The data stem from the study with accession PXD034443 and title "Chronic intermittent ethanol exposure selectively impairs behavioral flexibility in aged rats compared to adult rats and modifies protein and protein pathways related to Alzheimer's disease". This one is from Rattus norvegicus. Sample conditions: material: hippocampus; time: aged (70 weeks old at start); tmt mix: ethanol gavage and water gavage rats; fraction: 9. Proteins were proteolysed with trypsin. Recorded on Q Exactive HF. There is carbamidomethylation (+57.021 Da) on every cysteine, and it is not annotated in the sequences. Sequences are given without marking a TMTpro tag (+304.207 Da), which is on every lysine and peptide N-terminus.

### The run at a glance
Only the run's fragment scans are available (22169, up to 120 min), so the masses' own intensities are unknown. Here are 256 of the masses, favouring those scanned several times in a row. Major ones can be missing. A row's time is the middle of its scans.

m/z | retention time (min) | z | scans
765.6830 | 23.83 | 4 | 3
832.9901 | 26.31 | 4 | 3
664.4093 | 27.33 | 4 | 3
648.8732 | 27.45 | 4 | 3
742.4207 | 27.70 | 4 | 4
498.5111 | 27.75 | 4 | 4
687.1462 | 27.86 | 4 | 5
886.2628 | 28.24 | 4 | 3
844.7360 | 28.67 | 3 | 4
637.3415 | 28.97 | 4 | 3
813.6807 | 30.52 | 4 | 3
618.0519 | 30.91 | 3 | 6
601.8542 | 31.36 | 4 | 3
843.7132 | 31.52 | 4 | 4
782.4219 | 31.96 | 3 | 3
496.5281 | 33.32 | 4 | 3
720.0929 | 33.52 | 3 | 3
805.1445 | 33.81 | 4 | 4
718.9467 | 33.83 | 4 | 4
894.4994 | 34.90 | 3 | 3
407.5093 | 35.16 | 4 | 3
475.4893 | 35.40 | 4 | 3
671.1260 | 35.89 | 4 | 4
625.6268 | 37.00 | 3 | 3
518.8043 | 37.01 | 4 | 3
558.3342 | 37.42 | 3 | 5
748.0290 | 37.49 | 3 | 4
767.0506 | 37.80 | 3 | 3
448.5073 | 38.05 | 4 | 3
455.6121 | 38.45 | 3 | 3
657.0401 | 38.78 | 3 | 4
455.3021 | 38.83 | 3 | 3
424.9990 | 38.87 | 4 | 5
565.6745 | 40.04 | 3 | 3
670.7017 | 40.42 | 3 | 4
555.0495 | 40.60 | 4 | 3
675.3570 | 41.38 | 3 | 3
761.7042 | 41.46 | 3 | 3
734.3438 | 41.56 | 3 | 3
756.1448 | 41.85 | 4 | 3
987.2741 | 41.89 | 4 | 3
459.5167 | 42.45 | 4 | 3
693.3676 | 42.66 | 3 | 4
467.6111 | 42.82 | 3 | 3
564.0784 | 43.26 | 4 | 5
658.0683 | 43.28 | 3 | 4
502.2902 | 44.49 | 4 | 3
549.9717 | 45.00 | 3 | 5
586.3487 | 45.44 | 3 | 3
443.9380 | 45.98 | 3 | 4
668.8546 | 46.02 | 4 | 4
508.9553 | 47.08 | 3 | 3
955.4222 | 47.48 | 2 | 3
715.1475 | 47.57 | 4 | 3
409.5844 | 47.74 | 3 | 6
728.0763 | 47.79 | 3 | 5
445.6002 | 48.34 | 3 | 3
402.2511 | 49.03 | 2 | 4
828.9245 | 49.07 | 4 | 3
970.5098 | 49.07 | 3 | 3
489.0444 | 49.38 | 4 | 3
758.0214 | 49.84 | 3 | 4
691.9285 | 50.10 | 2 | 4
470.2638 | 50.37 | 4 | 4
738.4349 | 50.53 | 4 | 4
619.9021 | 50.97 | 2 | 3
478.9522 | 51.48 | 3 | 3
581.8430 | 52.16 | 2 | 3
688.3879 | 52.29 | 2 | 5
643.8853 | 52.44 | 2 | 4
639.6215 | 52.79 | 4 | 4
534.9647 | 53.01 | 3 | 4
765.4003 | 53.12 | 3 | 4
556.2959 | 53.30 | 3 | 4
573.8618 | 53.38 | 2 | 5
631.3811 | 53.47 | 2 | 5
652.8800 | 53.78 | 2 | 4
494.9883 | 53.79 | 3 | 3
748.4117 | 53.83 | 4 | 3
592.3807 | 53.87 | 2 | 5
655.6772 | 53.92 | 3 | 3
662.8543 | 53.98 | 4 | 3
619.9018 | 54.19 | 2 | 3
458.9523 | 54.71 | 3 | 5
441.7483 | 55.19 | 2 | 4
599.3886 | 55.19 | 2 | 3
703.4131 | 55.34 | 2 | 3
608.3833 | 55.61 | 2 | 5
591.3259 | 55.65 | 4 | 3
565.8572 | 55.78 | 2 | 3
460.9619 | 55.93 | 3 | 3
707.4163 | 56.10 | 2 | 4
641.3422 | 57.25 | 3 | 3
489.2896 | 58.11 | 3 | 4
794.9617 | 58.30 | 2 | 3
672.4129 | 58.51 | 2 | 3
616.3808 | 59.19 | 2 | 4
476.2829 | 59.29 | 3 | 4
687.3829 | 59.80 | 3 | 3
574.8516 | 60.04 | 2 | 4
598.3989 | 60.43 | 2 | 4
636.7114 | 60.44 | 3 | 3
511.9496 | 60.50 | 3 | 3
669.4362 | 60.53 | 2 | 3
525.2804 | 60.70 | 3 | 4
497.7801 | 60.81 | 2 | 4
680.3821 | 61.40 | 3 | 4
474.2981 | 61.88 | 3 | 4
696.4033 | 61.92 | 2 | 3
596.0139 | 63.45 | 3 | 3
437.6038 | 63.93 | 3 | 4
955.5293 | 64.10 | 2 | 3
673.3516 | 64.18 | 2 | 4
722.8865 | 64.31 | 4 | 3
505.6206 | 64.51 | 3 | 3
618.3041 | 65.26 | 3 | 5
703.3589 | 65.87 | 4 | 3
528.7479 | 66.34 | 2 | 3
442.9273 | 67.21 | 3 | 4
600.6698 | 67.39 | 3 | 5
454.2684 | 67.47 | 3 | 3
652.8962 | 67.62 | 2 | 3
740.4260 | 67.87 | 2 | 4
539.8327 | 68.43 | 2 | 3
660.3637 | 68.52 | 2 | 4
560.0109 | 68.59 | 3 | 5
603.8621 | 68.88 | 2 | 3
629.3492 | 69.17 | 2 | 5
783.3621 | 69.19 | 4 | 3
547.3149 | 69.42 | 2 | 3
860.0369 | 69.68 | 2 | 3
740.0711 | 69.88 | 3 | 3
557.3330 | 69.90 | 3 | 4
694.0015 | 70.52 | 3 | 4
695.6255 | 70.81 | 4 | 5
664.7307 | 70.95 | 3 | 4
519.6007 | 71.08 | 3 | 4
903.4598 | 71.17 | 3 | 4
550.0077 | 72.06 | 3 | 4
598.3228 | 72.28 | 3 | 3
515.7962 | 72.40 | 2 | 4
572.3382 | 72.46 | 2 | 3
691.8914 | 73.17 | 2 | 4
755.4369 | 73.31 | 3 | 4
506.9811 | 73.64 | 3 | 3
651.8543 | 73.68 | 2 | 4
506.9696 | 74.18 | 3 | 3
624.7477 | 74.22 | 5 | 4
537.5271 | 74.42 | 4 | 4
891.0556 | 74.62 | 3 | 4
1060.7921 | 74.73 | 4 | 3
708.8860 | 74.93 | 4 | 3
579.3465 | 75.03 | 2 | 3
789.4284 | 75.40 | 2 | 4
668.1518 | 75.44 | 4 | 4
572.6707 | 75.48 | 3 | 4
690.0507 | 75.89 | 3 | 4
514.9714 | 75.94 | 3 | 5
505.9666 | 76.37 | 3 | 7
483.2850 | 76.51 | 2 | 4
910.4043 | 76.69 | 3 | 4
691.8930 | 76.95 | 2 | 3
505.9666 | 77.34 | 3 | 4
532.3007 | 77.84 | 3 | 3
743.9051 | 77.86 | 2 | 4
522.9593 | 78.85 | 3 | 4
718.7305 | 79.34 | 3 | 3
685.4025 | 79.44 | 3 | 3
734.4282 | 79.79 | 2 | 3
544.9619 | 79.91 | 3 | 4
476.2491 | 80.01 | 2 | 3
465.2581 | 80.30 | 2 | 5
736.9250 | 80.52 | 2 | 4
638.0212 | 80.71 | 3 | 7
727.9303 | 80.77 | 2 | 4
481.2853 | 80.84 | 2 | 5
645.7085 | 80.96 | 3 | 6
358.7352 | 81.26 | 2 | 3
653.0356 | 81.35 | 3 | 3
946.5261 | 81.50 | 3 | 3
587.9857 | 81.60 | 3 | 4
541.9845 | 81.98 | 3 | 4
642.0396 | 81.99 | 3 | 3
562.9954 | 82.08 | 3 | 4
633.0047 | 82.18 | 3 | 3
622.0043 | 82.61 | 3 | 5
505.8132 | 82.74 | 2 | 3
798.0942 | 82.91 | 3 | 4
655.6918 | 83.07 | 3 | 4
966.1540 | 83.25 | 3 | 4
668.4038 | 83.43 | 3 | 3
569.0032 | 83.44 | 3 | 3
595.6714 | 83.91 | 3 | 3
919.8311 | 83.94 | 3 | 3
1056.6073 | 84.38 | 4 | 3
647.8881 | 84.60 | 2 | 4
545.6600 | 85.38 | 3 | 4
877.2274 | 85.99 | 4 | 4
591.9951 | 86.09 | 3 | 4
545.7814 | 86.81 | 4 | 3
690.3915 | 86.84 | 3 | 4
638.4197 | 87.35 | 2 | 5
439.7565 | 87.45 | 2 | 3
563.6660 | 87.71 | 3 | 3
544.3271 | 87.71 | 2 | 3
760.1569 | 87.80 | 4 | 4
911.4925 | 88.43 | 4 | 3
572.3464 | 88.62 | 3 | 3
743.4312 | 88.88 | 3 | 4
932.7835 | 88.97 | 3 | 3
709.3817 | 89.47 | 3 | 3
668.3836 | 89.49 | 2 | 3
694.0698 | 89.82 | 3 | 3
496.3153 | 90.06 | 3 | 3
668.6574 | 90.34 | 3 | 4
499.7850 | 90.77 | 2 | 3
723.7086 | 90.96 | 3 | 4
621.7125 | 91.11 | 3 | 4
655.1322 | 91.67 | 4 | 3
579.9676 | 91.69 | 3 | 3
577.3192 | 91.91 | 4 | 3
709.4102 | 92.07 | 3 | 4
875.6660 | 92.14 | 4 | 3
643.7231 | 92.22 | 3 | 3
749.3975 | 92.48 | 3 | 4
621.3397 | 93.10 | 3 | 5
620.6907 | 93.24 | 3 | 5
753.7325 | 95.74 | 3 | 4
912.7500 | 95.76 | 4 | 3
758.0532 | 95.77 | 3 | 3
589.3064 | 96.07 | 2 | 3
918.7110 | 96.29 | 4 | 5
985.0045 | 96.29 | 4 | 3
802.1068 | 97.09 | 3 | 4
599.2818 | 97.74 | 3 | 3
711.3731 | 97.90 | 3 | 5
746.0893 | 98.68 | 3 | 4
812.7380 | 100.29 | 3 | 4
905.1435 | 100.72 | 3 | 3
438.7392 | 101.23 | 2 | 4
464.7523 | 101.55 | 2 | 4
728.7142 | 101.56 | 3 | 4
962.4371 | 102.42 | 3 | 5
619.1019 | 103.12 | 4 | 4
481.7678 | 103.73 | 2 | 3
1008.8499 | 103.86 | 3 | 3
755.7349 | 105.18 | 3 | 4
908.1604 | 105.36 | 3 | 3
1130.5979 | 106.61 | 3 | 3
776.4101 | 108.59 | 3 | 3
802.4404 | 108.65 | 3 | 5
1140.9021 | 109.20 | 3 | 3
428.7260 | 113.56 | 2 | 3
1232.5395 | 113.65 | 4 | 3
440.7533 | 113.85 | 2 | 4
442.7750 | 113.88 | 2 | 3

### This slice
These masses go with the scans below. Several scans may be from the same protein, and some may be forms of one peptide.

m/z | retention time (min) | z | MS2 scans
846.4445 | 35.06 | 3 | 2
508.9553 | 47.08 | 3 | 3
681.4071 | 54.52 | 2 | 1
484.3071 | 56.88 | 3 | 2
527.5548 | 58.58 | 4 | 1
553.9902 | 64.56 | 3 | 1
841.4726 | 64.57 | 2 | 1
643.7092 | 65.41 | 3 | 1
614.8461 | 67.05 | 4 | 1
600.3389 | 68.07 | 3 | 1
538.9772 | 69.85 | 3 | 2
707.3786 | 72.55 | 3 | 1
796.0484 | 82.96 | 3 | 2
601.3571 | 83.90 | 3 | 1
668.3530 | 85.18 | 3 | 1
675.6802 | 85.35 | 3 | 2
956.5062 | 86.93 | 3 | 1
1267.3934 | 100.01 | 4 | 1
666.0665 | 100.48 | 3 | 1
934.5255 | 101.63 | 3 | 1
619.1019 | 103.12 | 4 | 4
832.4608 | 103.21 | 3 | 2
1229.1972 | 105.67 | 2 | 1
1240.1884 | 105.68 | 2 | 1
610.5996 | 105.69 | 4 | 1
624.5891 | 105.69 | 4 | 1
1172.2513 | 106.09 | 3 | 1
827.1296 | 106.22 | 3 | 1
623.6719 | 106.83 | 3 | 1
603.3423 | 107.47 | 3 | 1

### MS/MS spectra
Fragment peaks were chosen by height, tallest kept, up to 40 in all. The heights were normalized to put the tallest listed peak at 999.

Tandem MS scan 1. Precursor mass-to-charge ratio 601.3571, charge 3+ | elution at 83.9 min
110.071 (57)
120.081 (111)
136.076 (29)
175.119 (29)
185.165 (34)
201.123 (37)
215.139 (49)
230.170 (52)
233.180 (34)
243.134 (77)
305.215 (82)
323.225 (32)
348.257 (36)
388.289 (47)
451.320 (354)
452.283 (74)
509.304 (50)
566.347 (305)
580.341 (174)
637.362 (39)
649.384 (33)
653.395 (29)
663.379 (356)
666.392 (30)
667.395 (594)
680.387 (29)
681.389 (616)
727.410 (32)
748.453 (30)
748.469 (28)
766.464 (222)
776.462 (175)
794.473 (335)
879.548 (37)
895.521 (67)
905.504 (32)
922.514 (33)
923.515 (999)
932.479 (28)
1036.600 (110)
Peak identities: 120.081 [imm. F]; 201.123 [VT internal]; 215.139 [TL internal]; 243.134 [LE internal]; 305.215 [intact tag]; 451.320 [y1]; 452.283 [b1]; 509.304 [b2]; 566.347 [y2]; 580.341 [b3]; 649.384 [y3-18]; 653.395 [a4]; 663.379 [b4-18]; 667.395 [y3]; 681.389 [b4]; 748.453 [y4-18]; 766.464 [y4]; 776.462 [b5-18]; 794.473 [b5]; 879.548 [y5]; 895.521 [a6]; 905.504 [b6-18]; 923.515 [b6]; 1036.600 [b7]
Top hit: FGATLEIVTDK [very strong, 99%]
From: Eukaryotic peptide chain release factor subunit 1 (Etf1, Q5U2Q7)

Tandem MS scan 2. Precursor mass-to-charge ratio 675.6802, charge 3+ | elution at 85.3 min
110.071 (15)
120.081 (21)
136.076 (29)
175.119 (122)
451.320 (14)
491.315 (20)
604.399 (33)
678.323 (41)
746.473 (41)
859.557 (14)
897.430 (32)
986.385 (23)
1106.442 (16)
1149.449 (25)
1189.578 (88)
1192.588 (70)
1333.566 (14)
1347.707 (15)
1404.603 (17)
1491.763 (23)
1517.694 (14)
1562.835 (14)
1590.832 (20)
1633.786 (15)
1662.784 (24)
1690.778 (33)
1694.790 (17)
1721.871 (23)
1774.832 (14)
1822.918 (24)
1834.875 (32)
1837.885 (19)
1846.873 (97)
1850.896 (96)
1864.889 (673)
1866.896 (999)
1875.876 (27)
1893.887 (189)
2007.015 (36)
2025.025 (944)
Peak identities: 136.076 [imm. Y]; 175.119 [y1]; 491.315 [b2]; 604.399 [b3]; 678.323 [y6]; 746.473 [b5]; 859.557 [b6]; 986.385 [y9-17]; 1149.449 [y10-17]; 1333.566 [y12-17]; 1347.707 [b10]; 1404.603 [y13-17]; 1491.763 [b12]; 1517.694 [y14-17]; 1562.835 [a13]; 1590.832 [b13]; 1633.786 [y15]; 1721.871 [b14]; 2025.025 [precursor]
Top hit: SVLAALYSSEGSVMER plus a sodium ion in place of a proton (+21.982 Da), site not determined [weak, 40%]
From: cGMP-dependent 3',5'-cyclic phosphodiesterase (Pde2a, Q01062), if the peptide is right

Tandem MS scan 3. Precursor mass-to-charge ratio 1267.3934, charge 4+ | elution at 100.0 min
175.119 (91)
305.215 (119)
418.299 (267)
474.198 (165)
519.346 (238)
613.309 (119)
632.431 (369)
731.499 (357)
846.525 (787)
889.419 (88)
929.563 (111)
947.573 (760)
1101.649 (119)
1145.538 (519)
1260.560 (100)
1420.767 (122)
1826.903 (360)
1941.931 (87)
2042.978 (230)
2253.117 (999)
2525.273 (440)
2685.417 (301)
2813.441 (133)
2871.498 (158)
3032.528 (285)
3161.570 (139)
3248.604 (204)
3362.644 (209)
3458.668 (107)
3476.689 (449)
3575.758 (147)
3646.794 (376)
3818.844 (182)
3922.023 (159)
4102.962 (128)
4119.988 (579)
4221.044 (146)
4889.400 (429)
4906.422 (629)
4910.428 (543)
Peak identities: 175.119 [y1]; 305.215 [intact tag]; 613.309 [y4]; 889.419 [y6]; 1145.538 [y8]; 1260.560 [y9]
Top hit: GVRLRLTIVDTPGFGDAVNNTECWRPVAEYIDQQFEQYFR via the M+2 peak [weak, 60%]
From: Septin-4 (Septin4, A0A096MJN4), if the peptide is right

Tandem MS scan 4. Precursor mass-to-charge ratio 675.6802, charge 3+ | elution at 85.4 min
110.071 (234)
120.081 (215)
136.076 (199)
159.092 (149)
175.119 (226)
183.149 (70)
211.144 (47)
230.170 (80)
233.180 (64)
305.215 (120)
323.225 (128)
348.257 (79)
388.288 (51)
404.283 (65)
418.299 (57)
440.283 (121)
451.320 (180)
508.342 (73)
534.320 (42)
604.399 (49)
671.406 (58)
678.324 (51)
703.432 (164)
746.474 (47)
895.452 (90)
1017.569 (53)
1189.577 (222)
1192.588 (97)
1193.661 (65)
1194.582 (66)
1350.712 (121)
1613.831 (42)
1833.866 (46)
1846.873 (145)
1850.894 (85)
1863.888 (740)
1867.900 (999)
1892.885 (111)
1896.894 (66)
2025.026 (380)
Peak identities: 136.076 [imm. Y]; 175.119 [y1]; 305.215 [intact tag]; 604.399 [b3]; 678.324 [y6]; 746.474 [b5]; 2025.026 [precursor]
Top hit: SVLAALYSSEGSVMER plus a sodium ion in place of a proton (+21.982 Da), site not determined [weak, 40%]
From: cGMP-dependent 3',5'-cyclic phosphodiesterase (Pde2a, Q01062), if the peptide is right

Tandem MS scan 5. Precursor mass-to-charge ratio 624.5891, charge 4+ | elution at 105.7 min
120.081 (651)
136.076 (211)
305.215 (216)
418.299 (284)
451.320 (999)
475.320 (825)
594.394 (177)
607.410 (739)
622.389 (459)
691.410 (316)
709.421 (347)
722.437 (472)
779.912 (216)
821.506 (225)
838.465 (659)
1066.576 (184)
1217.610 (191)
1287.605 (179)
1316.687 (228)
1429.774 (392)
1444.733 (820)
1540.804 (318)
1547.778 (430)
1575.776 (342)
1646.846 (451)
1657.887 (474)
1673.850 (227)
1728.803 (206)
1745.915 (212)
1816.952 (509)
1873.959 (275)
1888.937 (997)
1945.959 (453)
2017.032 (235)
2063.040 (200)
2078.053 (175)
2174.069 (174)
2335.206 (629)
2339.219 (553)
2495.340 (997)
Peak identities: nothing assigned
Top hit: no confident match

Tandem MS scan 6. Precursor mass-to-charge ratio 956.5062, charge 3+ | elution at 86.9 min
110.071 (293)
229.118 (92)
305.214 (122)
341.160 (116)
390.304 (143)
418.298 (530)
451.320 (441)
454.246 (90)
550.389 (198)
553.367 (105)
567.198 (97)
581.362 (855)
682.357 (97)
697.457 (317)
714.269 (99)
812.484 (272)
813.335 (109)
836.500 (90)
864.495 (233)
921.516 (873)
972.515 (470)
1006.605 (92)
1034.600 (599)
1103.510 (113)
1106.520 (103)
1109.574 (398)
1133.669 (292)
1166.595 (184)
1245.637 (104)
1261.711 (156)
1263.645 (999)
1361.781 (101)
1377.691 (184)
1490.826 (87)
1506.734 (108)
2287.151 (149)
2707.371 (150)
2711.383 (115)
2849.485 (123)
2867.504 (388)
Peak identities: 110.071 [imm. H]; 229.118 [VE internal]; 305.214 [intact tag]; 341.160 [PWG internal]; 390.304 [a1]; 418.298 [b1]; 451.320 [y1]; 454.246 [PWGI internal]; 550.389 [y2]; 553.367 [a2]; 567.198 [PGHCD internal]; 581.362 [b2]; 682.357 [PWGIVE internal]; 697.457 [y3]; 714.269 [PGHCDF internal]; 812.484 [y4]; 836.500 [a4]; 864.495 [b4]; 921.516 [b5]; 972.515 [y5]; 1006.605 [a6]; 1034.600 [b6]; 1109.574 [y6]; 1133.669 [b7]; 1166.595 [y7]; 1245.637 [y8-18]; 1263.645 [y8]; 1361.781 [b9]; 1377.691 [y9]; 1490.826 [b10]; 1506.734 [y10]; 2287.151 [y17]; 2867.504 [precursor]
Top hit: LYPWGIVEVENPGHCDFVK [very strong, 99%]
From: Septin-4 (Septin4, A0A096MJN4)

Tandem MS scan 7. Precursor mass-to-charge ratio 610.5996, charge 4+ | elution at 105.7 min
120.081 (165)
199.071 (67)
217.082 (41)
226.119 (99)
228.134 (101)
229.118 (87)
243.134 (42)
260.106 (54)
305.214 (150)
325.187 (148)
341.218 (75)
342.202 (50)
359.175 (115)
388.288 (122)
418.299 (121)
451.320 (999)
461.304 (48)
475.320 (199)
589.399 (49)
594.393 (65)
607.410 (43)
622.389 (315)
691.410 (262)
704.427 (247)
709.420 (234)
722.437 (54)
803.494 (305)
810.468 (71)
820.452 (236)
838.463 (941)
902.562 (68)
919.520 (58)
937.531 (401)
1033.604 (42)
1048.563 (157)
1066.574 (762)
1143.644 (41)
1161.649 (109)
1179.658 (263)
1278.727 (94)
Peak identities: nothing assigned
Top hit: unknown

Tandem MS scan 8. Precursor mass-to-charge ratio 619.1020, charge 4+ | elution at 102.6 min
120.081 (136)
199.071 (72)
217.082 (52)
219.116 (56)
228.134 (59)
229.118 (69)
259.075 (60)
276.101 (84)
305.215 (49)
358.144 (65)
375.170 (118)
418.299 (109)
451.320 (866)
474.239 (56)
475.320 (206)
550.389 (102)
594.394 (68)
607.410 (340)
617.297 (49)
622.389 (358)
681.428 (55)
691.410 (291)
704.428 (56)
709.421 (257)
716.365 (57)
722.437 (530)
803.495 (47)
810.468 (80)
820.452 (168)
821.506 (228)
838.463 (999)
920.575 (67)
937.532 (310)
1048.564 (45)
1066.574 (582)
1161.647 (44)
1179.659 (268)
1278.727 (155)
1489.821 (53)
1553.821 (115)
Peak identities: 120.081 [imm. F]; 199.071 [SE-18 internal]; 217.082 [SE internal]; 228.134 [VQ internal]; 229.118 [EV internal]; 276.101 [QM(ox) internal]; 305.215 [intact tag]; 375.170 [VQM(ox) internal]; 418.299 [b1]; 451.320 [y1]; 474.239 [VQM(ox)V internal]; 475.320 [b2]; 550.389 [y2]; 594.394 [a3]; 607.410 [y3]; 622.389 [b3]; 681.428 [a4]; 691.410 [b4-18]; 704.428 [y4-18]; 709.421 [b4]; 722.437 [y4]; 803.495 [y5-18]; 810.468 [a5]; 820.452 [b5-18]; 821.506 [y5]; 838.463 [b5]; 920.575 [y6]; 937.532 [b6]; 1048.564 [b7-18]; 1066.574 [b7]; 1161.647 [b8-18]; 1179.659 [b8]; 1278.727 [b9]; 1489.821 [b11-64]; 1553.821 [b11]
Top hit: LGFSEVELVQM(ox)VVDGVK [very strong, 99%]
From: Creatine kinase B-type (Ckb, P07335)

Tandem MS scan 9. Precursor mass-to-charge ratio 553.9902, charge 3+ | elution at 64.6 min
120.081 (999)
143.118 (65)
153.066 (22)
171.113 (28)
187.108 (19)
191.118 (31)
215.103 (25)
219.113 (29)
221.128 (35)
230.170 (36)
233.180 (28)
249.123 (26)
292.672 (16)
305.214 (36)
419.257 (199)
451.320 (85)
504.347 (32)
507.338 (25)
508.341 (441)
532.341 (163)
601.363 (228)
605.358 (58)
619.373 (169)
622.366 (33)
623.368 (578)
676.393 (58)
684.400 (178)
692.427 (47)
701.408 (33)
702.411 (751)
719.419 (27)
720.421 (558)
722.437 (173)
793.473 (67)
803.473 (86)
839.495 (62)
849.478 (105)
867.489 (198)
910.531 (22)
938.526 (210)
Peak identities: 120.081 [imm. F]; 143.118 [AV-28 internal]; 171.113 [AV internal]; 187.108 [VD-28 internal]; 191.118 [FA-28 internal]; 215.103 [VD internal]; 219.113 [FA internal]; 221.128 [TF-28 internal]; 249.123 [TF internal]; 305.214 [intact tag]; 419.257 [b1]; 451.320 [y1]; 504.347 [a2]; 508.341 [y2]; 532.341 [b2]; 601.363 [b3-18]; 605.358 [y3-18]; 619.373 [b3]; 623.368 [y3]; 692.427 [a4]; 702.411 [b4-18]; 720.421 [b4]; 722.437 [y4]; 793.473 [y5]; 839.495 [a5]; 849.478 [b5-18]; 867.489 [b5]; 910.531 [a6]; 938.526 [b6]
Top hit: NLSTFAVDGK [very strong, 99%]
From: ES1 protein homolog, mitochondrial (P56571)

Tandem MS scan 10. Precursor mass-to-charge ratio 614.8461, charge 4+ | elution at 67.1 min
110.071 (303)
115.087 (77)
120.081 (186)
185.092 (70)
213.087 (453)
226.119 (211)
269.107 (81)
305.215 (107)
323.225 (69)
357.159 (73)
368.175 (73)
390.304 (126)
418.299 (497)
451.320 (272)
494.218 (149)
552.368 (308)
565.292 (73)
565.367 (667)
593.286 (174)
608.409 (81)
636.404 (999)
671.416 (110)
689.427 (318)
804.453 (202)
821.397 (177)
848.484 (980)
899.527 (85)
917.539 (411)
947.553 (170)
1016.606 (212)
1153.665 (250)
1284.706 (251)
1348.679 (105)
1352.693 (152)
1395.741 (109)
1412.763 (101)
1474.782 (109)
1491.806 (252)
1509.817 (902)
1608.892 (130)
Peak identities: 110.071 [imm. H]; 120.081 [imm. F]; 185.092 [PD-28 internal]; 213.087 [PD internal]; 226.119 [PQ internal]; 269.107 [MH internal]; 305.215 [intact tag]; 357.159 [PQM internal]; 368.175 [MHV internal]; 390.304 [a1]; 418.299 [b1]; 451.320 [y1]; 494.218 [PQMH internal]; 552.368 [y2]; 565.367 [b2]; 593.286 [PQMHV internal]; 608.409 [a3]; 636.404 [b3]; 671.416 [y3-18]; 689.427 [y3]; 804.453 [y4]; 848.484 [b5]; 899.527 [y5-18]; 917.539 [y5]; 947.553 [b6]; 1016.606 [y6]; 1153.665 [y7]; 1284.706 [y8]; 1395.741 [y9-17]; 1412.763 [y9]; 1491.806 [y10-18]; 1509.817 [y10]; 1608.892 [y11]
Top hit: IFAPDVPQMHVIDHTK [very strong, 99%]
From: ES1 protein homolog, mitochondrial (P56571)

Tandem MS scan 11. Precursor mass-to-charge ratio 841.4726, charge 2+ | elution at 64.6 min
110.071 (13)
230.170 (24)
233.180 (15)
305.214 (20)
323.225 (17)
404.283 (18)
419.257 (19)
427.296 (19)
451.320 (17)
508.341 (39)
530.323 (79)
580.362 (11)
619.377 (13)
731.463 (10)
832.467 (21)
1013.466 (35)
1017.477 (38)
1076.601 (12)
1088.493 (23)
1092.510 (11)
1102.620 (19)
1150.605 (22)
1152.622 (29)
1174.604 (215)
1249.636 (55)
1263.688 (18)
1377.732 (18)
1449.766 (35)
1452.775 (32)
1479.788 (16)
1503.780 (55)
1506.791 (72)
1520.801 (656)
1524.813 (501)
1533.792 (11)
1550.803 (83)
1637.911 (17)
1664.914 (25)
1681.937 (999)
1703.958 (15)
Peak identities: 305.214 [intact tag]; 419.257 [b1]; 451.320 [y1]; 508.341 [y2]; 619.377 [b3]; 832.467 [precursor-18^2]; 1150.605 [y8]; 1174.604 [b8]; 1263.688 [y9]; 1681.937 [precursor]
Top hit: NLSTFAVDGK with a sodium ion in place of a proton (+21.982 Da) (unlocalised) [weak, 40%]
From: ES1 protein homolog, mitochondrial (P56571), if the peptide is right

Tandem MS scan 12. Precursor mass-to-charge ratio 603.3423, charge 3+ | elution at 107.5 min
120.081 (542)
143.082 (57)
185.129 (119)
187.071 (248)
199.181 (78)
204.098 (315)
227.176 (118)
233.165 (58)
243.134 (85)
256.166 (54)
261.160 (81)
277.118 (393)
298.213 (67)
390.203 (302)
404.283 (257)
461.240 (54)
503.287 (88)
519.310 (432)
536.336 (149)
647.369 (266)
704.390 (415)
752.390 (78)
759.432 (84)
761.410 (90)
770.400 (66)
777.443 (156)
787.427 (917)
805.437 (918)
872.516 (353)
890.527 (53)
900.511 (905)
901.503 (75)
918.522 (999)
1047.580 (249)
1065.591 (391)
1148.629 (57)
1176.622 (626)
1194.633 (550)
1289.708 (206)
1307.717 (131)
Peak identities: 120.081 [imm. F]; 143.082 [AA internal]; 185.129 [LA internal]; 187.071 [y2-17]; 199.181 [LI-28 internal]; 204.098 [y2]; 227.176 [LI internal]; 233.165 [LF-28 internal]; 243.134 [EL internal]; 256.166 [LAA internal]; 261.160 [LF internal]; 277.118 [FE internal]; 298.213 [ILA internal]; 390.203 [LFE internal]; 404.283 [b1]; 503.287 [LFEL internal]; 519.310 [b2]; 647.369 [b3]; 704.390 [b4]; 777.443 [a5]; 787.427 [b5-18]; 805.437 [b5]; 890.527 [a6]; 900.511 [b6-18]; 901.503 [b6-17]; 918.522 [b6]; 1047.580 [b7-18]; 1065.591 [b7]; 1176.622 [b8-18]; 1194.633 [b8]; 1289.708 [y12]; 1307.717 [b9]
Top hit: VDQGTLFELILAAN [very strong, 99%]
From: S-phase kinase-associated protein 1 (Skp1, Q6PEC4)

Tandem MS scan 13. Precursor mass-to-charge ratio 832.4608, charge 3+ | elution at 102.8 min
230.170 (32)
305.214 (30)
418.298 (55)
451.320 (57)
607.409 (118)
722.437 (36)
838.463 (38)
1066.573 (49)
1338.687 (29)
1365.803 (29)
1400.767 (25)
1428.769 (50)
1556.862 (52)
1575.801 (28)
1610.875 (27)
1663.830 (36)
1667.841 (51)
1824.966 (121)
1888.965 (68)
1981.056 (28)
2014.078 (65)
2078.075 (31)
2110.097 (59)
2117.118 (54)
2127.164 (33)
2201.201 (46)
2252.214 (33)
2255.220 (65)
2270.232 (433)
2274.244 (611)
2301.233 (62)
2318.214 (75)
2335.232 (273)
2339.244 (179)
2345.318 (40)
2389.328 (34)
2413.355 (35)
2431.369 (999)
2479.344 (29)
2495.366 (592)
Peak identities: 305.214 [intact tag]; 418.298 [b1]; 451.320 [y1]; 607.409 [y3]; 722.437 [y4]; 838.463 [b5]; 1400.767 [a10]; 1428.769 [b10]; 1575.801 [b11]; 1610.875 [b12-64]; 1824.966 [b14-64]; 1888.965 [b14]; 1981.056 [b16-64]; 2014.078 [y16-64]; 2078.075 [y16]; 2495.366 [precursor]
Top hit: LGFSEVELVQM(ox)VVDGVK, carrying a sodium ion in place of a proton (+21.982 Da) at an undetermined site [weak, 40%]
From: Creatine kinase B-type (Ckb, P07335), if the peptide is right

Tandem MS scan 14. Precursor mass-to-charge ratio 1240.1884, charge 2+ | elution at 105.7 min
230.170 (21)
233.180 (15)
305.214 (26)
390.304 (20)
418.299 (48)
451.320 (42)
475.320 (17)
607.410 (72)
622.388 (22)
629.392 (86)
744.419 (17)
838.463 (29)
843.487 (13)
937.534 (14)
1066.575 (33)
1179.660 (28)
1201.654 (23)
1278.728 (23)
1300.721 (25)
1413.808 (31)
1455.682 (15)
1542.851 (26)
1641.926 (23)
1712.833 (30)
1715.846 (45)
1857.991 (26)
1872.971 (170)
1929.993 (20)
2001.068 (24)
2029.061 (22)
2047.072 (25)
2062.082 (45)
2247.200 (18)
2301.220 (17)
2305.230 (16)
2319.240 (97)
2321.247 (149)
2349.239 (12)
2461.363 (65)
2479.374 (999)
Peak identities: nothing assigned
Top hit: unidentified

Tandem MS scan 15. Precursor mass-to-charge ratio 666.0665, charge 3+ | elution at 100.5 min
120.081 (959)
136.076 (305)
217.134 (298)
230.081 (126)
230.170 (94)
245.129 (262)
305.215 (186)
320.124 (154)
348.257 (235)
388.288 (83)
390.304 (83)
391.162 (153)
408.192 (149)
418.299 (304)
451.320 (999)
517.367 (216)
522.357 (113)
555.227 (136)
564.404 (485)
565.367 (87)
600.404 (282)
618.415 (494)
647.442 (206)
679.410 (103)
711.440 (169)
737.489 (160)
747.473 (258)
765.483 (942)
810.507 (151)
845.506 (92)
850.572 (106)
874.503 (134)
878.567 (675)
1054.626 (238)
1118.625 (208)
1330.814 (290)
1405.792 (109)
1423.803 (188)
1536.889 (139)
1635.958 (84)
Peak identities: 120.081 [imm. F]; 136.076 [imm. Y]; 217.134 [PF-28 internal]; 245.129 [PF internal]; 305.215 [intact tag]; 390.304 [a1]; 408.192 [PFY internal]; 418.299 [b1]; 451.320 [y1]; 517.367 [b2]; 555.227 [PFYM(ox) internal]; 564.404 [y2]; 600.404 [b3-18]; 618.415 [b3]; 647.442 [y3-64]; 711.440 [y3]; 737.489 [a4]; 747.473 [b4-18]; 765.483 [b4]; 810.507 [y4-64]; 850.572 [a5]; 874.503 [y4]; 878.567 [b5]; 1054.626 [y6-64]; 1118.625 [y6]
Top hit: IVTFIPFYM(ox)IK [very strong, 99%]
From: Vacuolar protein sorting 13 homolog A (Vps13a, A0A8I5ZVN0)

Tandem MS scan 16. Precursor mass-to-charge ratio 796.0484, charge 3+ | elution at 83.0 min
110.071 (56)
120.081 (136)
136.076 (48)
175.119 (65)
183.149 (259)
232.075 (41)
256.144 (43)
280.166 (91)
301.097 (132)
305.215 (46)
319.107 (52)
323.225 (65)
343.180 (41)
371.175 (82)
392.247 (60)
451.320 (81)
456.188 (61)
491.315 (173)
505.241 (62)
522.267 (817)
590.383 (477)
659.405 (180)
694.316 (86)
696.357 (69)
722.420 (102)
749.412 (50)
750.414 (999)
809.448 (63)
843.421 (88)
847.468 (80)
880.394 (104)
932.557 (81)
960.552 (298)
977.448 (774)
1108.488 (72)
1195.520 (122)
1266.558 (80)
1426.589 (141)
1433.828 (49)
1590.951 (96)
Peak identities: 136.076 [imm. Y]; 175.119 [y1]; 232.075 [CA internal]; 301.097 [CAS-18 internal]; 305.215 [intact tag]; 319.107 [CAS internal]; 371.175 [CPI internal]; 392.247 [b1]; 456.188 [PWGD internal]; 491.315 [b2]; 505.241 [y4-17]; 522.267 [y4]; 590.383 [b3]; 694.316 [y6]; 722.420 [a4]; 750.414 [b4]; 847.468 [b5]; 880.394 [y7]; 932.557 [a6]; 960.552 [b6]; 977.448 [y8]; 1108.488 [y9]; 1195.520 [y10]; 1266.558 [y11]; 1426.589 [y12]
Top hit: SVVCPICASMPWGDPSYR [very strong, 99%]
From: E3 ubiquitin-protein ligase RNF114 (Rnf114, Q6J2U6)

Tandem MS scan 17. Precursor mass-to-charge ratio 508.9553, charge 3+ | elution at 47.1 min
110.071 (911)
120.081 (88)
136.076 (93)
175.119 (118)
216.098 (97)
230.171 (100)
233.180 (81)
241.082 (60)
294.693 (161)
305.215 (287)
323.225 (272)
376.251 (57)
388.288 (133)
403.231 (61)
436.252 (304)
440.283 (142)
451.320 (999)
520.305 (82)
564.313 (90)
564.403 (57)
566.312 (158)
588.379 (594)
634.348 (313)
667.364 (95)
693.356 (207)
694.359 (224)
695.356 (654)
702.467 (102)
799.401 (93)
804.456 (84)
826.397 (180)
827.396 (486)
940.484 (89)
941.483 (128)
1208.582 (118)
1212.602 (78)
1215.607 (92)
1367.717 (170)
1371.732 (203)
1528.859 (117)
Peak identities: 110.071 [imm. H]; 294.693 [y2^2]; 305.215 [intact tag]; 436.252 [b1]; 451.320 [y1]; 564.313 [b2]; 588.379 [y2]; 693.356 [b3]
Top hit: MQEMLHK [strong, 95%]
From: Septin-4 (Septin4, A0A096MJN4)

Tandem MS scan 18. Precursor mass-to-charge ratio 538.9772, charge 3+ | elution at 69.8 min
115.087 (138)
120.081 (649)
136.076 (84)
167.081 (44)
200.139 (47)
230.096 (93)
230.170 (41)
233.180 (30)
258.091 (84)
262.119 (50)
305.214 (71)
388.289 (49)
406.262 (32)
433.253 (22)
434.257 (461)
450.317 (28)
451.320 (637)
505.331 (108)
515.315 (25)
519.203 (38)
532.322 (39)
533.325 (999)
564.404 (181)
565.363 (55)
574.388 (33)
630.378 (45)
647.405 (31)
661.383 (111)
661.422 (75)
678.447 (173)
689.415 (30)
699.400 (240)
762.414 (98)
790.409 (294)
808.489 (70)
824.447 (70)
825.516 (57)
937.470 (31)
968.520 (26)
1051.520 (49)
Peak identities: 120.081 [imm. F]; 230.096 [PC-28 internal]; 258.091 [PC internal]; 262.119 [FN internal]; 305.214 [intact tag]; 406.262 [a1]; 434.257 [b1]; 451.320 [y1]; 505.331 [a2]; 515.315 [b2-18]; 519.203 [PCFN internal]; 533.325 [b2]; 564.404 [y2]; 630.378 [b3]; 661.422 [y3-17]; 678.447 [y3]; 762.414 [a4]; 790.409 [b4]; 808.489 [y4-17]; 825.516 [y4]; 937.470 [b5]; 968.520 [y5-17]; 1051.520 [b6]
Top hit: EVPCFNIK [very strong, 99%]
From: Vacuolar protein sorting 13 homolog A (Vps13a, A0A8I5ZVN0)

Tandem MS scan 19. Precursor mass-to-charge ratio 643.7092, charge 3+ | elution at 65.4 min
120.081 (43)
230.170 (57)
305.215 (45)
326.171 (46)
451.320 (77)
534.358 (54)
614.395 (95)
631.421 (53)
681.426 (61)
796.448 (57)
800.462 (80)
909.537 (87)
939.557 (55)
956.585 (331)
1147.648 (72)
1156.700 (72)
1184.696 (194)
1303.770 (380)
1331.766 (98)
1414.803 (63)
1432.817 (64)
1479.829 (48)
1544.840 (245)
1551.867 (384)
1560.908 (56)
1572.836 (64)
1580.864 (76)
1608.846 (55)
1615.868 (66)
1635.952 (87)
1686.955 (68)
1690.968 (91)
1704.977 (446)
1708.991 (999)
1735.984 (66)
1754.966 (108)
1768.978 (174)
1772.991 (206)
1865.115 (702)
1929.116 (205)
Peak identities: 120.081 [imm. F]; 305.215 [intact tag]; 451.320 [y1]; 534.358 [y2-64]; 614.395 [b3-17]; 631.421 [b3]; 681.426 [y3-64]; 909.537 [y5-64]; 939.557 [b6-17]; 956.585 [b6]; 1156.700 [a8]; 1184.696 [b8]; 1303.770 [a9]; 1331.766 [b9]; 1414.803 [b10-64]; 1929.116 [precursor]
Top hit: GLRPLDVEFM(ox)K [very strong, 99%]
From: Septin-4 (Septin4, A0A096MJN4)

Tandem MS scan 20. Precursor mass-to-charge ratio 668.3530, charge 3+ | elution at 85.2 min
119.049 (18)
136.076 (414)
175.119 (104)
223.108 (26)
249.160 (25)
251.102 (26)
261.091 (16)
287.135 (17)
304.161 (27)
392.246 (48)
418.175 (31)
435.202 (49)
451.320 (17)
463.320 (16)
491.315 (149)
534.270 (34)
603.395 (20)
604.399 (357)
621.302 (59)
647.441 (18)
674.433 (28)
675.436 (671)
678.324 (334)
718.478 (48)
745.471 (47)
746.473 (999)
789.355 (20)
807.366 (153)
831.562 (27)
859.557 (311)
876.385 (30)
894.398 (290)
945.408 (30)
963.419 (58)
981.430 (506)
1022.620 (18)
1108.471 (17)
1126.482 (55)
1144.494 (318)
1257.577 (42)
Peak identities: 136.076 [imm. Y]; 175.119 [y1]; 223.108 [YS-28 internal]; 251.102 [YS internal]; 261.091 [ME internal]; 287.135 [y2-17]; 304.161 [y2]; 392.246 [b1]; 418.175 [y3-17]; 435.202 [y3]; 463.320 [a2]; 491.315 [b2]; 534.270 [y4]; 604.399 [b3]; 621.302 [y5]; 647.441 [a4]; 675.436 [b4]; 678.324 [y6]; 718.478 [a5]; 746.473 [b5]; 789.355 [y7-18]; 807.366 [y7]; 831.562 [a6]; 859.557 [b6]; 876.385 [y8-18]; 894.398 [y8]; 963.419 [y9-18]; 981.430 [y9]; 1022.620 [b7]; 1126.482 [y10-18]; 1144.494 [y10]; 1257.577 [y11]
Top hit: SVLAALYSSEGSVMER [very strong, 99%]
From: cGMP-dependent 3',5'-cyclic phosphodiesterase (Pde2a, Q01062)

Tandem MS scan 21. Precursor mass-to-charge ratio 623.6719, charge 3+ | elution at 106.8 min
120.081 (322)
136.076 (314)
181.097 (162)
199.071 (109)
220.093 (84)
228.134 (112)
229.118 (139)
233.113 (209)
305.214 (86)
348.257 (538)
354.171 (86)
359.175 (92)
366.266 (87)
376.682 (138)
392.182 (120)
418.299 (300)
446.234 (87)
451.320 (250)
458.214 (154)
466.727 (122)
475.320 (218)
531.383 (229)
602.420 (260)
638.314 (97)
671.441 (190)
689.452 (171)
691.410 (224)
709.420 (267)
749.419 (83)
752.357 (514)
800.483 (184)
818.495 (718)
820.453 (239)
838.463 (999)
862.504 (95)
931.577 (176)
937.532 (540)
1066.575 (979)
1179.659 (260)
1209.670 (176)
Against scan 8, the neutral mass is about 604.39 Da lighter. The peaks in common include that scan's b1, b2, b4, b5, b6, b7 and b8.
Peak identities: 120.081 [imm. F]; 228.134 [VQ internal]; 229.118 [EV internal]; 233.113 [y2]; 305.214 [intact tag]; 359.175 [VQM internal]; 418.299 [b1]; 475.320 [b2]; 691.410 [b4-18]; 709.420 [b4]; 820.453 [b5-18]; 838.463 [b5]; 937.532 [b6]; 1066.575 [b7]; 1179.659 [b8]
Top hit: LGFSEVELVQMVVD [very strong, 99%]
From: Creatine kinase B-type (Ckb, P07335)

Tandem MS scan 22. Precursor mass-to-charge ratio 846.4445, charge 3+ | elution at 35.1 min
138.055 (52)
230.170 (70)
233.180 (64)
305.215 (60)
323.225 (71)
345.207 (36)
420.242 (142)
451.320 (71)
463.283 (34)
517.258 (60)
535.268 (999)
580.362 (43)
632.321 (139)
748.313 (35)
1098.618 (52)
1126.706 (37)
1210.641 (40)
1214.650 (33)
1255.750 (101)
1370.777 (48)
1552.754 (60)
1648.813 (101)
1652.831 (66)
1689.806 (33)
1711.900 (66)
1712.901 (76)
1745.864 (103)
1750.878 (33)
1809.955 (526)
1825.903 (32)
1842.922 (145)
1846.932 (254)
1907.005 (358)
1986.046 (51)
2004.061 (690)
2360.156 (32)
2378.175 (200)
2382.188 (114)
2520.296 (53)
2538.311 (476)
Peak identities: 305.215 [intact tag]; 420.242 [b1]; 451.320 [y1]; 517.258 [b2-18]; 535.268 [b2]; 580.362 [y2]; 632.321 [b3]; 1126.706 [y4]; 1255.750 [y5]; 1370.777 [y6]; 1711.900 [y9]; 1712.901 [y9 iso1]; 1986.046 [y12-17]
Top hit: DDPPPPEDDENKEK [very strong, 99%]
From: S-phase kinase-associated protein 1 (Skp1, Q6PEC4)

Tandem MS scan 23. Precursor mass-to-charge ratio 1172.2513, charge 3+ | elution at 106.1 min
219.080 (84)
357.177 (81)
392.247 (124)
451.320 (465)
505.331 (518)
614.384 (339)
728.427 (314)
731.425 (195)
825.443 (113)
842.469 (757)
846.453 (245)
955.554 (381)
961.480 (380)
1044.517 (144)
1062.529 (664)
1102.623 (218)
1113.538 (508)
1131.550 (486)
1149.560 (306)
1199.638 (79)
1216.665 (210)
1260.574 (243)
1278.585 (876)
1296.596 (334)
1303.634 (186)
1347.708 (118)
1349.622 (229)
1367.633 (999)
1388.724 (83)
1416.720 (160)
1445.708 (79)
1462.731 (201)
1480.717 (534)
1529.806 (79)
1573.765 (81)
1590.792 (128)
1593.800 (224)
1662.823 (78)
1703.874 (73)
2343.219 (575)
Peak identities: 219.080 [M(ox)A internal]; 357.177 [LQD internal]; 392.247 [b1]; 451.320 [y1]; 505.331 [b2]; 614.384 [y2]; 728.427 [y3]; 731.425 [b4]; 825.443 [y4-17]; 842.469 [y4]; 846.453 [b5]; 955.554 [y5]; 961.480 [b6]; 1044.517 [b7-18]; 1062.529 [b7]; 1102.623 [y6]; 1131.550 [b8-18]; 1149.560 [b8]; 1199.638 [y7-17]; 1216.665 [y7]; 1278.585 [b9-18]; 1296.596 [b9]; 1303.634 [b10-64]; 1347.708 [y8]; 1349.622 [b10-18]; 1367.633 [b10]; 1416.720 [b11-64]; 1445.708 [y9-17]; 1462.731 [y9]; 1480.717 [b11]; 1529.806 [b12-64]; 1573.765 [y10-17]; 1590.792 [y10]; 1593.800 [b12]; 1662.823 [b13-18]; 1703.874 [y11]
Top hit: SLPEDDTSM(ox)AILSMLQDMNFINNYK [very strong, 99%]
From: cGMP-dependent 3',5'-cyclic phosphodiesterase (Pde2a, Q01062)

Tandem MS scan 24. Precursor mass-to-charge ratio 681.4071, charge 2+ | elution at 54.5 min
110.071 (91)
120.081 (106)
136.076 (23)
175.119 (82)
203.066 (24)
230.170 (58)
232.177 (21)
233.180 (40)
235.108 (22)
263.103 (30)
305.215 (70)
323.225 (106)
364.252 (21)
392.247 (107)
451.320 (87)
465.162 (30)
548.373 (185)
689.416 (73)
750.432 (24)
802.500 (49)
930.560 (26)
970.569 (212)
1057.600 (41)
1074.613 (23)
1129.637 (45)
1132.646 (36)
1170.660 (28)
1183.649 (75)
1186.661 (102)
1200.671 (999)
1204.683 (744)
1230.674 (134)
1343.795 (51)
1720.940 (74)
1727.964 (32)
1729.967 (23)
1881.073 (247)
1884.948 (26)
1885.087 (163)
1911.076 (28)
Peak identities: 175.119 [y1]; 305.215 [intact tag]; 364.252 [a1]; 392.247 [b1]; 689.416 [b4]; 802.500 [b5]; 930.560 [b6]; 970.569 [y9]; 1074.613 [b8]; 1170.660 [b9-17]
Top hit: SPSLLQSGIR [very strong, 99%]
From: Myb-binding protein 1A (Mybbp1a, O35821)

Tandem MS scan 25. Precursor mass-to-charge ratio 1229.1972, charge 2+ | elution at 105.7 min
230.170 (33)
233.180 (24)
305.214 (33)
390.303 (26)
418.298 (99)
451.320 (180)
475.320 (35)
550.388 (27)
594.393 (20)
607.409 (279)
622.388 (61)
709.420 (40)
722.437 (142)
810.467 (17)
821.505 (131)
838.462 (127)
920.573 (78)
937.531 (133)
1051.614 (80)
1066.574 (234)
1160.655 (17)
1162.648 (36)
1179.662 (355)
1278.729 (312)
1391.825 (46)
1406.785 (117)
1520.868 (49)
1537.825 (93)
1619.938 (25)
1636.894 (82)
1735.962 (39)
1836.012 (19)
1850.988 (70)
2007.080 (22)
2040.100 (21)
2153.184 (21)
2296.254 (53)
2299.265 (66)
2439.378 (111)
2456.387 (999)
Against scan 8, the neutral mass is about 16.00 Da lighter. Shared peaks include scan 8's b8, b9, y1, y2, y3, y4, y5 and y6. Moved by the same mass: that scan's b11 to 1537.825.
Peak identities: 305.214 [intact tag]; 390.303 [a1]; 418.298 [b1]; 451.320 [y1]; 475.320 [b2]; 550.388 [y2]; 594.393 [a3]; 607.409 [y3]; 622.388 [b3]; 709.420 [b4]; 722.437 [y4]; 810.467 [y12^2]; 821.505 [y5]; 838.462 [b5]; 920.573 [y6]; 937.531 [b6]; 1051.614 [y7]; 1066.574 [b7]; 1162.648 [y8-17]; 1179.662 [b8]; 1278.729 [b9]; 1391.825 [y10]; 1406.785 [b10]; 1520.868 [y11]; 1537.825 [b11]; 1619.938 [y12]; 1636.894 [b12]; 1735.962 [b13]; 1836.012 [y14]; 1850.988 [b14]; 2007.080 [b16]; 2040.100 [y16]
Top hit: LGFSEVELVQMVVDGVK [very strong, 99%]
From: Creatine kinase B-type (Ckb, P07335)

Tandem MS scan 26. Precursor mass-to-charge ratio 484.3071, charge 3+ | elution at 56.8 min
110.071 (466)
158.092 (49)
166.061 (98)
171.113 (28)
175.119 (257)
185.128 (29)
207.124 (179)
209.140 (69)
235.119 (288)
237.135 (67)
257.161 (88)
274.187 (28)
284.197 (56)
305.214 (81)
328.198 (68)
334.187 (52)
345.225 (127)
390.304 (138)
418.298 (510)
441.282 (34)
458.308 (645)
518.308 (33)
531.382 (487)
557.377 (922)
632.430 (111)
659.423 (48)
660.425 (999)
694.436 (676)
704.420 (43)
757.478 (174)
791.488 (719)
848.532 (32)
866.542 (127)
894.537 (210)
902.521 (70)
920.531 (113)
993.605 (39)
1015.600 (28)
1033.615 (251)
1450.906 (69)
Peak identities: 110.071 [imm. H]; 158.092 [y1-17]; 171.113 [AV internal]; 175.119 [y1]; 185.128 [IA internal]; 207.124 [PH-28 internal]; 209.140 [HV-28 internal]; 235.119 [PH internal]; 237.135 [HV internal]; 257.161 [y2-17]; 274.187 [y2]; 284.197 [VIA internal]; 305.214 [intact tag]; 328.198 [y3-17]; 334.187 [PHV internal]; 345.225 [y3]; 390.304 [a1]; 418.298 [b1]; 441.282 [y4-17]; 458.308 [y4]; 518.308 [PHVIA internal]; 531.382 [b2]; 557.377 [y5]; 632.430 [a3]; 660.425 [b3]; 694.436 [y6]; 757.478 [b4]; 791.488 [y7]; 866.542 [a5]; 894.537 [b5]; 902.521 [y8-18]; 920.531 [y8]; 993.605 [b6]; 1015.600 [y9-18]; 1033.615 [y9]; 1450.906 [precursor]
Top hit: ILEPHVIAVR [very strong, 99%]
From: Vacuolar protein sorting 13 homolog A (Vps13a, A0A8I5ZVN0)

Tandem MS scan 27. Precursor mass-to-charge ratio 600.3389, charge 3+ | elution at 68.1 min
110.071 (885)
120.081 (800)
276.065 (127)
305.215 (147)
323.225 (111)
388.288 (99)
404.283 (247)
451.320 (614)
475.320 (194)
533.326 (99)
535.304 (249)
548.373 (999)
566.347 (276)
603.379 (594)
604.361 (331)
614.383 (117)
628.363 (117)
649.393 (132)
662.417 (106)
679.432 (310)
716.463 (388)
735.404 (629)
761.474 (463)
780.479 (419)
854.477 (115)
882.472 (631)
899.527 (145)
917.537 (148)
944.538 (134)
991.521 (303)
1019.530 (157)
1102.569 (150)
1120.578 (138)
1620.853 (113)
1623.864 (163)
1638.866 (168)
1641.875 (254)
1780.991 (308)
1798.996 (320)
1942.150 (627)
Peak identities: 110.071 [imm. H]; 120.081 [imm. F]; 305.215 [intact tag]; 404.283 [b1]; 451.320 [y1]; 533.326 [b2]; 566.347 [y2]; 604.361 [b3]; 679.432 [y3]; 735.404 [b4]; 780.479 [y4]; 854.477 [a5]; 882.472 [b5]; 899.527 [y5-18]; 917.537 [y5]; 1019.530 [b6]; 1102.569 [b7-18]; 1120.578 [b7]; 1798.996 [precursor]
Top hit: VEAMFHTLDK [very strong, 99%]
From: Metabotropic glutamate receptor 1 (Grm1, P23385)

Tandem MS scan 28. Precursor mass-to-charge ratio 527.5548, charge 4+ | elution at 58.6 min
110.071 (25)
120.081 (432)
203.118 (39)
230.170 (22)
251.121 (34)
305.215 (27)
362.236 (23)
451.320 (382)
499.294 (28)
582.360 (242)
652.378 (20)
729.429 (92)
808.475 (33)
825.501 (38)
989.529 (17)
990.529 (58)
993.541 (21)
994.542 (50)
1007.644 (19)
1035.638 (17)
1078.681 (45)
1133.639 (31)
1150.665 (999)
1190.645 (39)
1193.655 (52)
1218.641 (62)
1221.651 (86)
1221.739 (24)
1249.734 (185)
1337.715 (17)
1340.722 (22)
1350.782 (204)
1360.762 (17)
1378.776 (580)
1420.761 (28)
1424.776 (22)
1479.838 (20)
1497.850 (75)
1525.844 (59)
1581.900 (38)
Peak identities: 110.071 [imm. H]; 120.081 [imm. F]; 305.215 [intact tag]; 362.236 [b1]; 451.320 [y1]; 499.294 [b2]; 582.360 [y2]; 729.429 [y3]; 808.475 [b5-17]; 825.501 [b5]; 1007.644 [a7]; 1035.638 [b7]; 1133.639 [b8-17]; 1150.665 [b8]; 1221.739 [a9]; 1249.734 [b9]; 1350.782 [a10]; 1360.762 [b10-18]; 1378.776 [b10]; 1497.850 [a11]; 1525.844 [b11]
Top hit: GHGLRPLDVEFMK [very strong, 99%]
From: Septin-4 (Septin4, A0A096MJN4)

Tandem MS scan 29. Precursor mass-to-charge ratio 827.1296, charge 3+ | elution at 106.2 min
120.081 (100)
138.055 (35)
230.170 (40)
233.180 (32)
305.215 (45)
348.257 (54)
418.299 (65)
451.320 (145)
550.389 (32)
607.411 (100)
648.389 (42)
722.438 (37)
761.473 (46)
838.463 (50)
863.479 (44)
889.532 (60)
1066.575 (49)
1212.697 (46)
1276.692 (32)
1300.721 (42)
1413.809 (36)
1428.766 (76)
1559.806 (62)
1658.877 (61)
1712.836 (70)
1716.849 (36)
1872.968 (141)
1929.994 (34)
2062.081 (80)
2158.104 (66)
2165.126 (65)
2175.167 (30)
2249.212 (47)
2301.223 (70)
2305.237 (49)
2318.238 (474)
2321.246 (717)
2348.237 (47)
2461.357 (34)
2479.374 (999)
Peak identities: nothing assigned
Top hit: not identified

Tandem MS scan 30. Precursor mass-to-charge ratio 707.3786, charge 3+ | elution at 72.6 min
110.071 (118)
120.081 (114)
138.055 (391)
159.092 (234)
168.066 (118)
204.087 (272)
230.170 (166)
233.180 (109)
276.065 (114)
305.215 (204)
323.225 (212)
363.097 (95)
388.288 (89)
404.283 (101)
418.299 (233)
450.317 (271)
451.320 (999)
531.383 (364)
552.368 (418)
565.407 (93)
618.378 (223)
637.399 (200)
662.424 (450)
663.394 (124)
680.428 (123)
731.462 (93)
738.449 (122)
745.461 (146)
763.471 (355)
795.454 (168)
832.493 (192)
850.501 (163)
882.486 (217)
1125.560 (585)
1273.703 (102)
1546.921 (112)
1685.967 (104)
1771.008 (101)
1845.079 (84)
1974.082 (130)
Peak identities: 276.065 [CD internal]; 305.215 [intact tag]; 363.097 [SCD internal]; 418.299 [b1]; 451.320 [y1]; 531.383 [b2]; 552.368 [y2]; 662.424 [b3]; 663.394 [y3-17]; 680.428 [y3]; 745.461 [b4-18]; 763.471 [b4]; 795.454 [y4]; 832.493 [b5-18]; 850.501 [b5]; 882.486 [y5]; 1125.560 [b7]
Top hit: LLMTSCDLSDQTK [very strong, 99%]
From: cGMP-dependent 3',5'-cyclic phosphodiesterase (Pde2a, Q01062)

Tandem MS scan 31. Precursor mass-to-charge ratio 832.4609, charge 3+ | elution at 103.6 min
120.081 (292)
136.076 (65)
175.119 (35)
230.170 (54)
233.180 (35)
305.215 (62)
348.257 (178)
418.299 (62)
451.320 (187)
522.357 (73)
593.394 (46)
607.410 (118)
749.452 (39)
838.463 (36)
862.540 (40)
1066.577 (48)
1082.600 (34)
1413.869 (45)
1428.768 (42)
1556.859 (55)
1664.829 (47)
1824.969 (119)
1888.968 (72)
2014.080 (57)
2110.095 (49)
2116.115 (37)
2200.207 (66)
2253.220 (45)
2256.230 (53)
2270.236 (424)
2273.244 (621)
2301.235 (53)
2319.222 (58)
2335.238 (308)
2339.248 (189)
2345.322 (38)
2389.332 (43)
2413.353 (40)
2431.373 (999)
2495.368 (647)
Peak identities: 120.081 [imm. F]; 305.215 [intact tag]; 418.299 [b1]; 451.320 [y1]; 607.410 [y3]; 838.463 [b5]; 1428.768 [b10]; 1824.969 [b14-64]; 1888.968 [b14]; 2014.080 [y16-64]; 2495.368 [precursor]
Top hit: LGFSEVELVQM(ox)VVDGVK with a sodium ion in place of a proton (+21.982 Da); the site is not settled [very weak, 35%]
From: Creatine kinase B-type (Ckb, P07335), if the peptide is right

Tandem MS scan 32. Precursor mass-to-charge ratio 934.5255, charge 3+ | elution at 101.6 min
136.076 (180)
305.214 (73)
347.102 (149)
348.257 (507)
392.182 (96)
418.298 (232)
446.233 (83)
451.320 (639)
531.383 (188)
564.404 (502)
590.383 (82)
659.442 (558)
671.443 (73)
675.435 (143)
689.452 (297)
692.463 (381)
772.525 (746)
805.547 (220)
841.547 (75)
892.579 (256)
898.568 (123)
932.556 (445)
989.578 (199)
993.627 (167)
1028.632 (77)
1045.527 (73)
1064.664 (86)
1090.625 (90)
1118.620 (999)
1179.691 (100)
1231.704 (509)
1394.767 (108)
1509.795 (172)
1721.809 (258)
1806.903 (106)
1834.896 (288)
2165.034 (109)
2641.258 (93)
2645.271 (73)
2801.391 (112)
Peak identities: 136.076 [imm. Y]; 305.214 [intact tag]; 347.102 [CGE internal]; 392.182 [LYD internal]; 418.298 [b1]; 451.320 [y1]; 531.383 [b2]; 564.404 [y2]; 659.442 [b3]; 675.435 [y3-17]; 692.463 [y3]; 772.525 [b4]; 805.547 [y4]; 892.579 [y5]; 932.556 [b5]; 989.578 [b6]; 993.627 [y6]; 1064.664 [y7]; 1090.625 [a7]; 1118.620 [b7]; 1179.691 [y8]; 1231.704 [b8]; 1394.767 [b9]; 1509.795 [b10]
Top hit: ILQLCGELYDLDATSLQLK [very strong, 99%]
From: cGMP-dependent 3',5'-cyclic phosphodiesterase (Pde2a, Q01062)

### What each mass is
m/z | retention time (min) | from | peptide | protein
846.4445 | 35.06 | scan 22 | DDPPPPEDDENKEK | Skp1
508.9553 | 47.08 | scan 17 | MQEMLHK | Septin4
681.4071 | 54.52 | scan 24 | SPSLLQSGIR | Mybbp1a
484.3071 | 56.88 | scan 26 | ILEPHVIAVR | Vps13a
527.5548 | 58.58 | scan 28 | GHGLRPLDVEFMK | Septin4
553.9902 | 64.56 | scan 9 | NLSTFAVDGK | ES1 protein homolog, mitochondrial (P56571)
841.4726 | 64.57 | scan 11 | NLSTFAVDGK with a sodium ion in place of a proton (+21.982 Da) (unlocalised) (only a guess) | ES1 protein homolog, mitochondrial (P56571), if the peptide is right
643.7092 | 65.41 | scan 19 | GLRPLDVEFM(ox)K | Septin4
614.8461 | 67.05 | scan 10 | IFAPDVPQMHVIDHTK | ES1 protein homolog, mitochondrial (P56571)
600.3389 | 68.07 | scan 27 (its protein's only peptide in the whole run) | VEAMFHTLDK | Grm1 (rests on one peptide)
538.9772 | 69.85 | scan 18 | EVPCFNIK | Vps13a
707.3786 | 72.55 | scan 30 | LLMTSCDLSDQTK | Pde2a
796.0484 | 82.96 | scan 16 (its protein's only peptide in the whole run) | SVVCPICASMPWGDPSYR | Rnf114 (rests on one peptide)
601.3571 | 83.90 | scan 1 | FGATLEIVTDK | Etf1
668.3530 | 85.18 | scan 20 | SVLAALYSSEGSVMER | Pde2a
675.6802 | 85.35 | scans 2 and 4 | SVLAALYSSEGSVMER plus a sodium ion in place of a proton (+21.982 Da), site not determined (only a guess) | Pde2a, if the peptide is right
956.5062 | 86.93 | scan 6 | LYPWGIVEVENPGHCDFVK | Septin4
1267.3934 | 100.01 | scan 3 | GVRLRLTIVDTPGFGDAVNNTECWRPVAEYIDQQFEQYFR via the M+2 peak (uncertain) | Septin4, if the peptide is right
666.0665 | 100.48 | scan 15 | IVTFIPFYM(ox)IK | Vps13a
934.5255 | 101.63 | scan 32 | ILQLCGELYDLDATSLQLK | Pde2a
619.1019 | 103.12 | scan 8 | LGFSEVELVQM(ox)VVDGVK | Ckb
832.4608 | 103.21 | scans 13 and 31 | LGFSEVELVQM(ox)VVDGVK with a sodium ion in place of a proton (+21.982 Da); the site is not settled (only a guess) | Ckb, if the peptide is right
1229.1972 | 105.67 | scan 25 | LGFSEVELVQMVVDGVK | Ckb
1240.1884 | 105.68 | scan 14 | unknown | -
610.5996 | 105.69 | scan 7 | unknown | -
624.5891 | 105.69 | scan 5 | unknown | -
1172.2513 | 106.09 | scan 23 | SLPEDDTSM(ox)AILSMLQDMNFINNYK | Pde2a
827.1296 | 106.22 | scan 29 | unknown | -
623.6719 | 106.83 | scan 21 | LGFSEVELVQMVVD | Ckb
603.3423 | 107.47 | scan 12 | VDQGTLFELILAAN | Skp1

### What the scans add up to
- Scans 6, 17, 19 and 28: 4 peptides of Septin-4 (Septin4, A0A096MJN4). These scans cover residues 245-257, 345-363 and 444-450 of its 459 residues. Scan 3 may belong here too.
- Scans 8, 21 and 25: 2 peptides of Creatine kinase B-type (Ckb, P07335). These scans cover residues 342-358 of its 381 residues. Scans 13 and 31 may belong here too.
- Scans 9 and 10: 2 peptides of ES1 protein homolog, mitochondrial (P56571). These scans cover residues 77-92 and 140-149 of its 266 residues. Scan 11 may belong here too.
- Scans 12 and 22: 2 peptides of S-phase kinase-associated protein 1 (Skp1, Q6PEC4). These scans cover residues 67-80 and 95-108 of its 163 residues.
- Scans 15, 18 and 26: 3 peptides of Vacuolar protein sorting 13 homolog A (Vps13a, A0A8I5ZVN0). These scans cover residues 1302-1309, 2301-2311 and 3029-3038 of its 3456 residues.
- Scans 20, 23, 30 and 32: 4 peptides of cGMP-dependent 3',5'-cyclic phosphodiesterase (Pde2a, Q01062). These scans cover residues 217-235, 597-621, 701-716 and 790-802 of its 928 residues. Scans 2 and 4 may belong here too.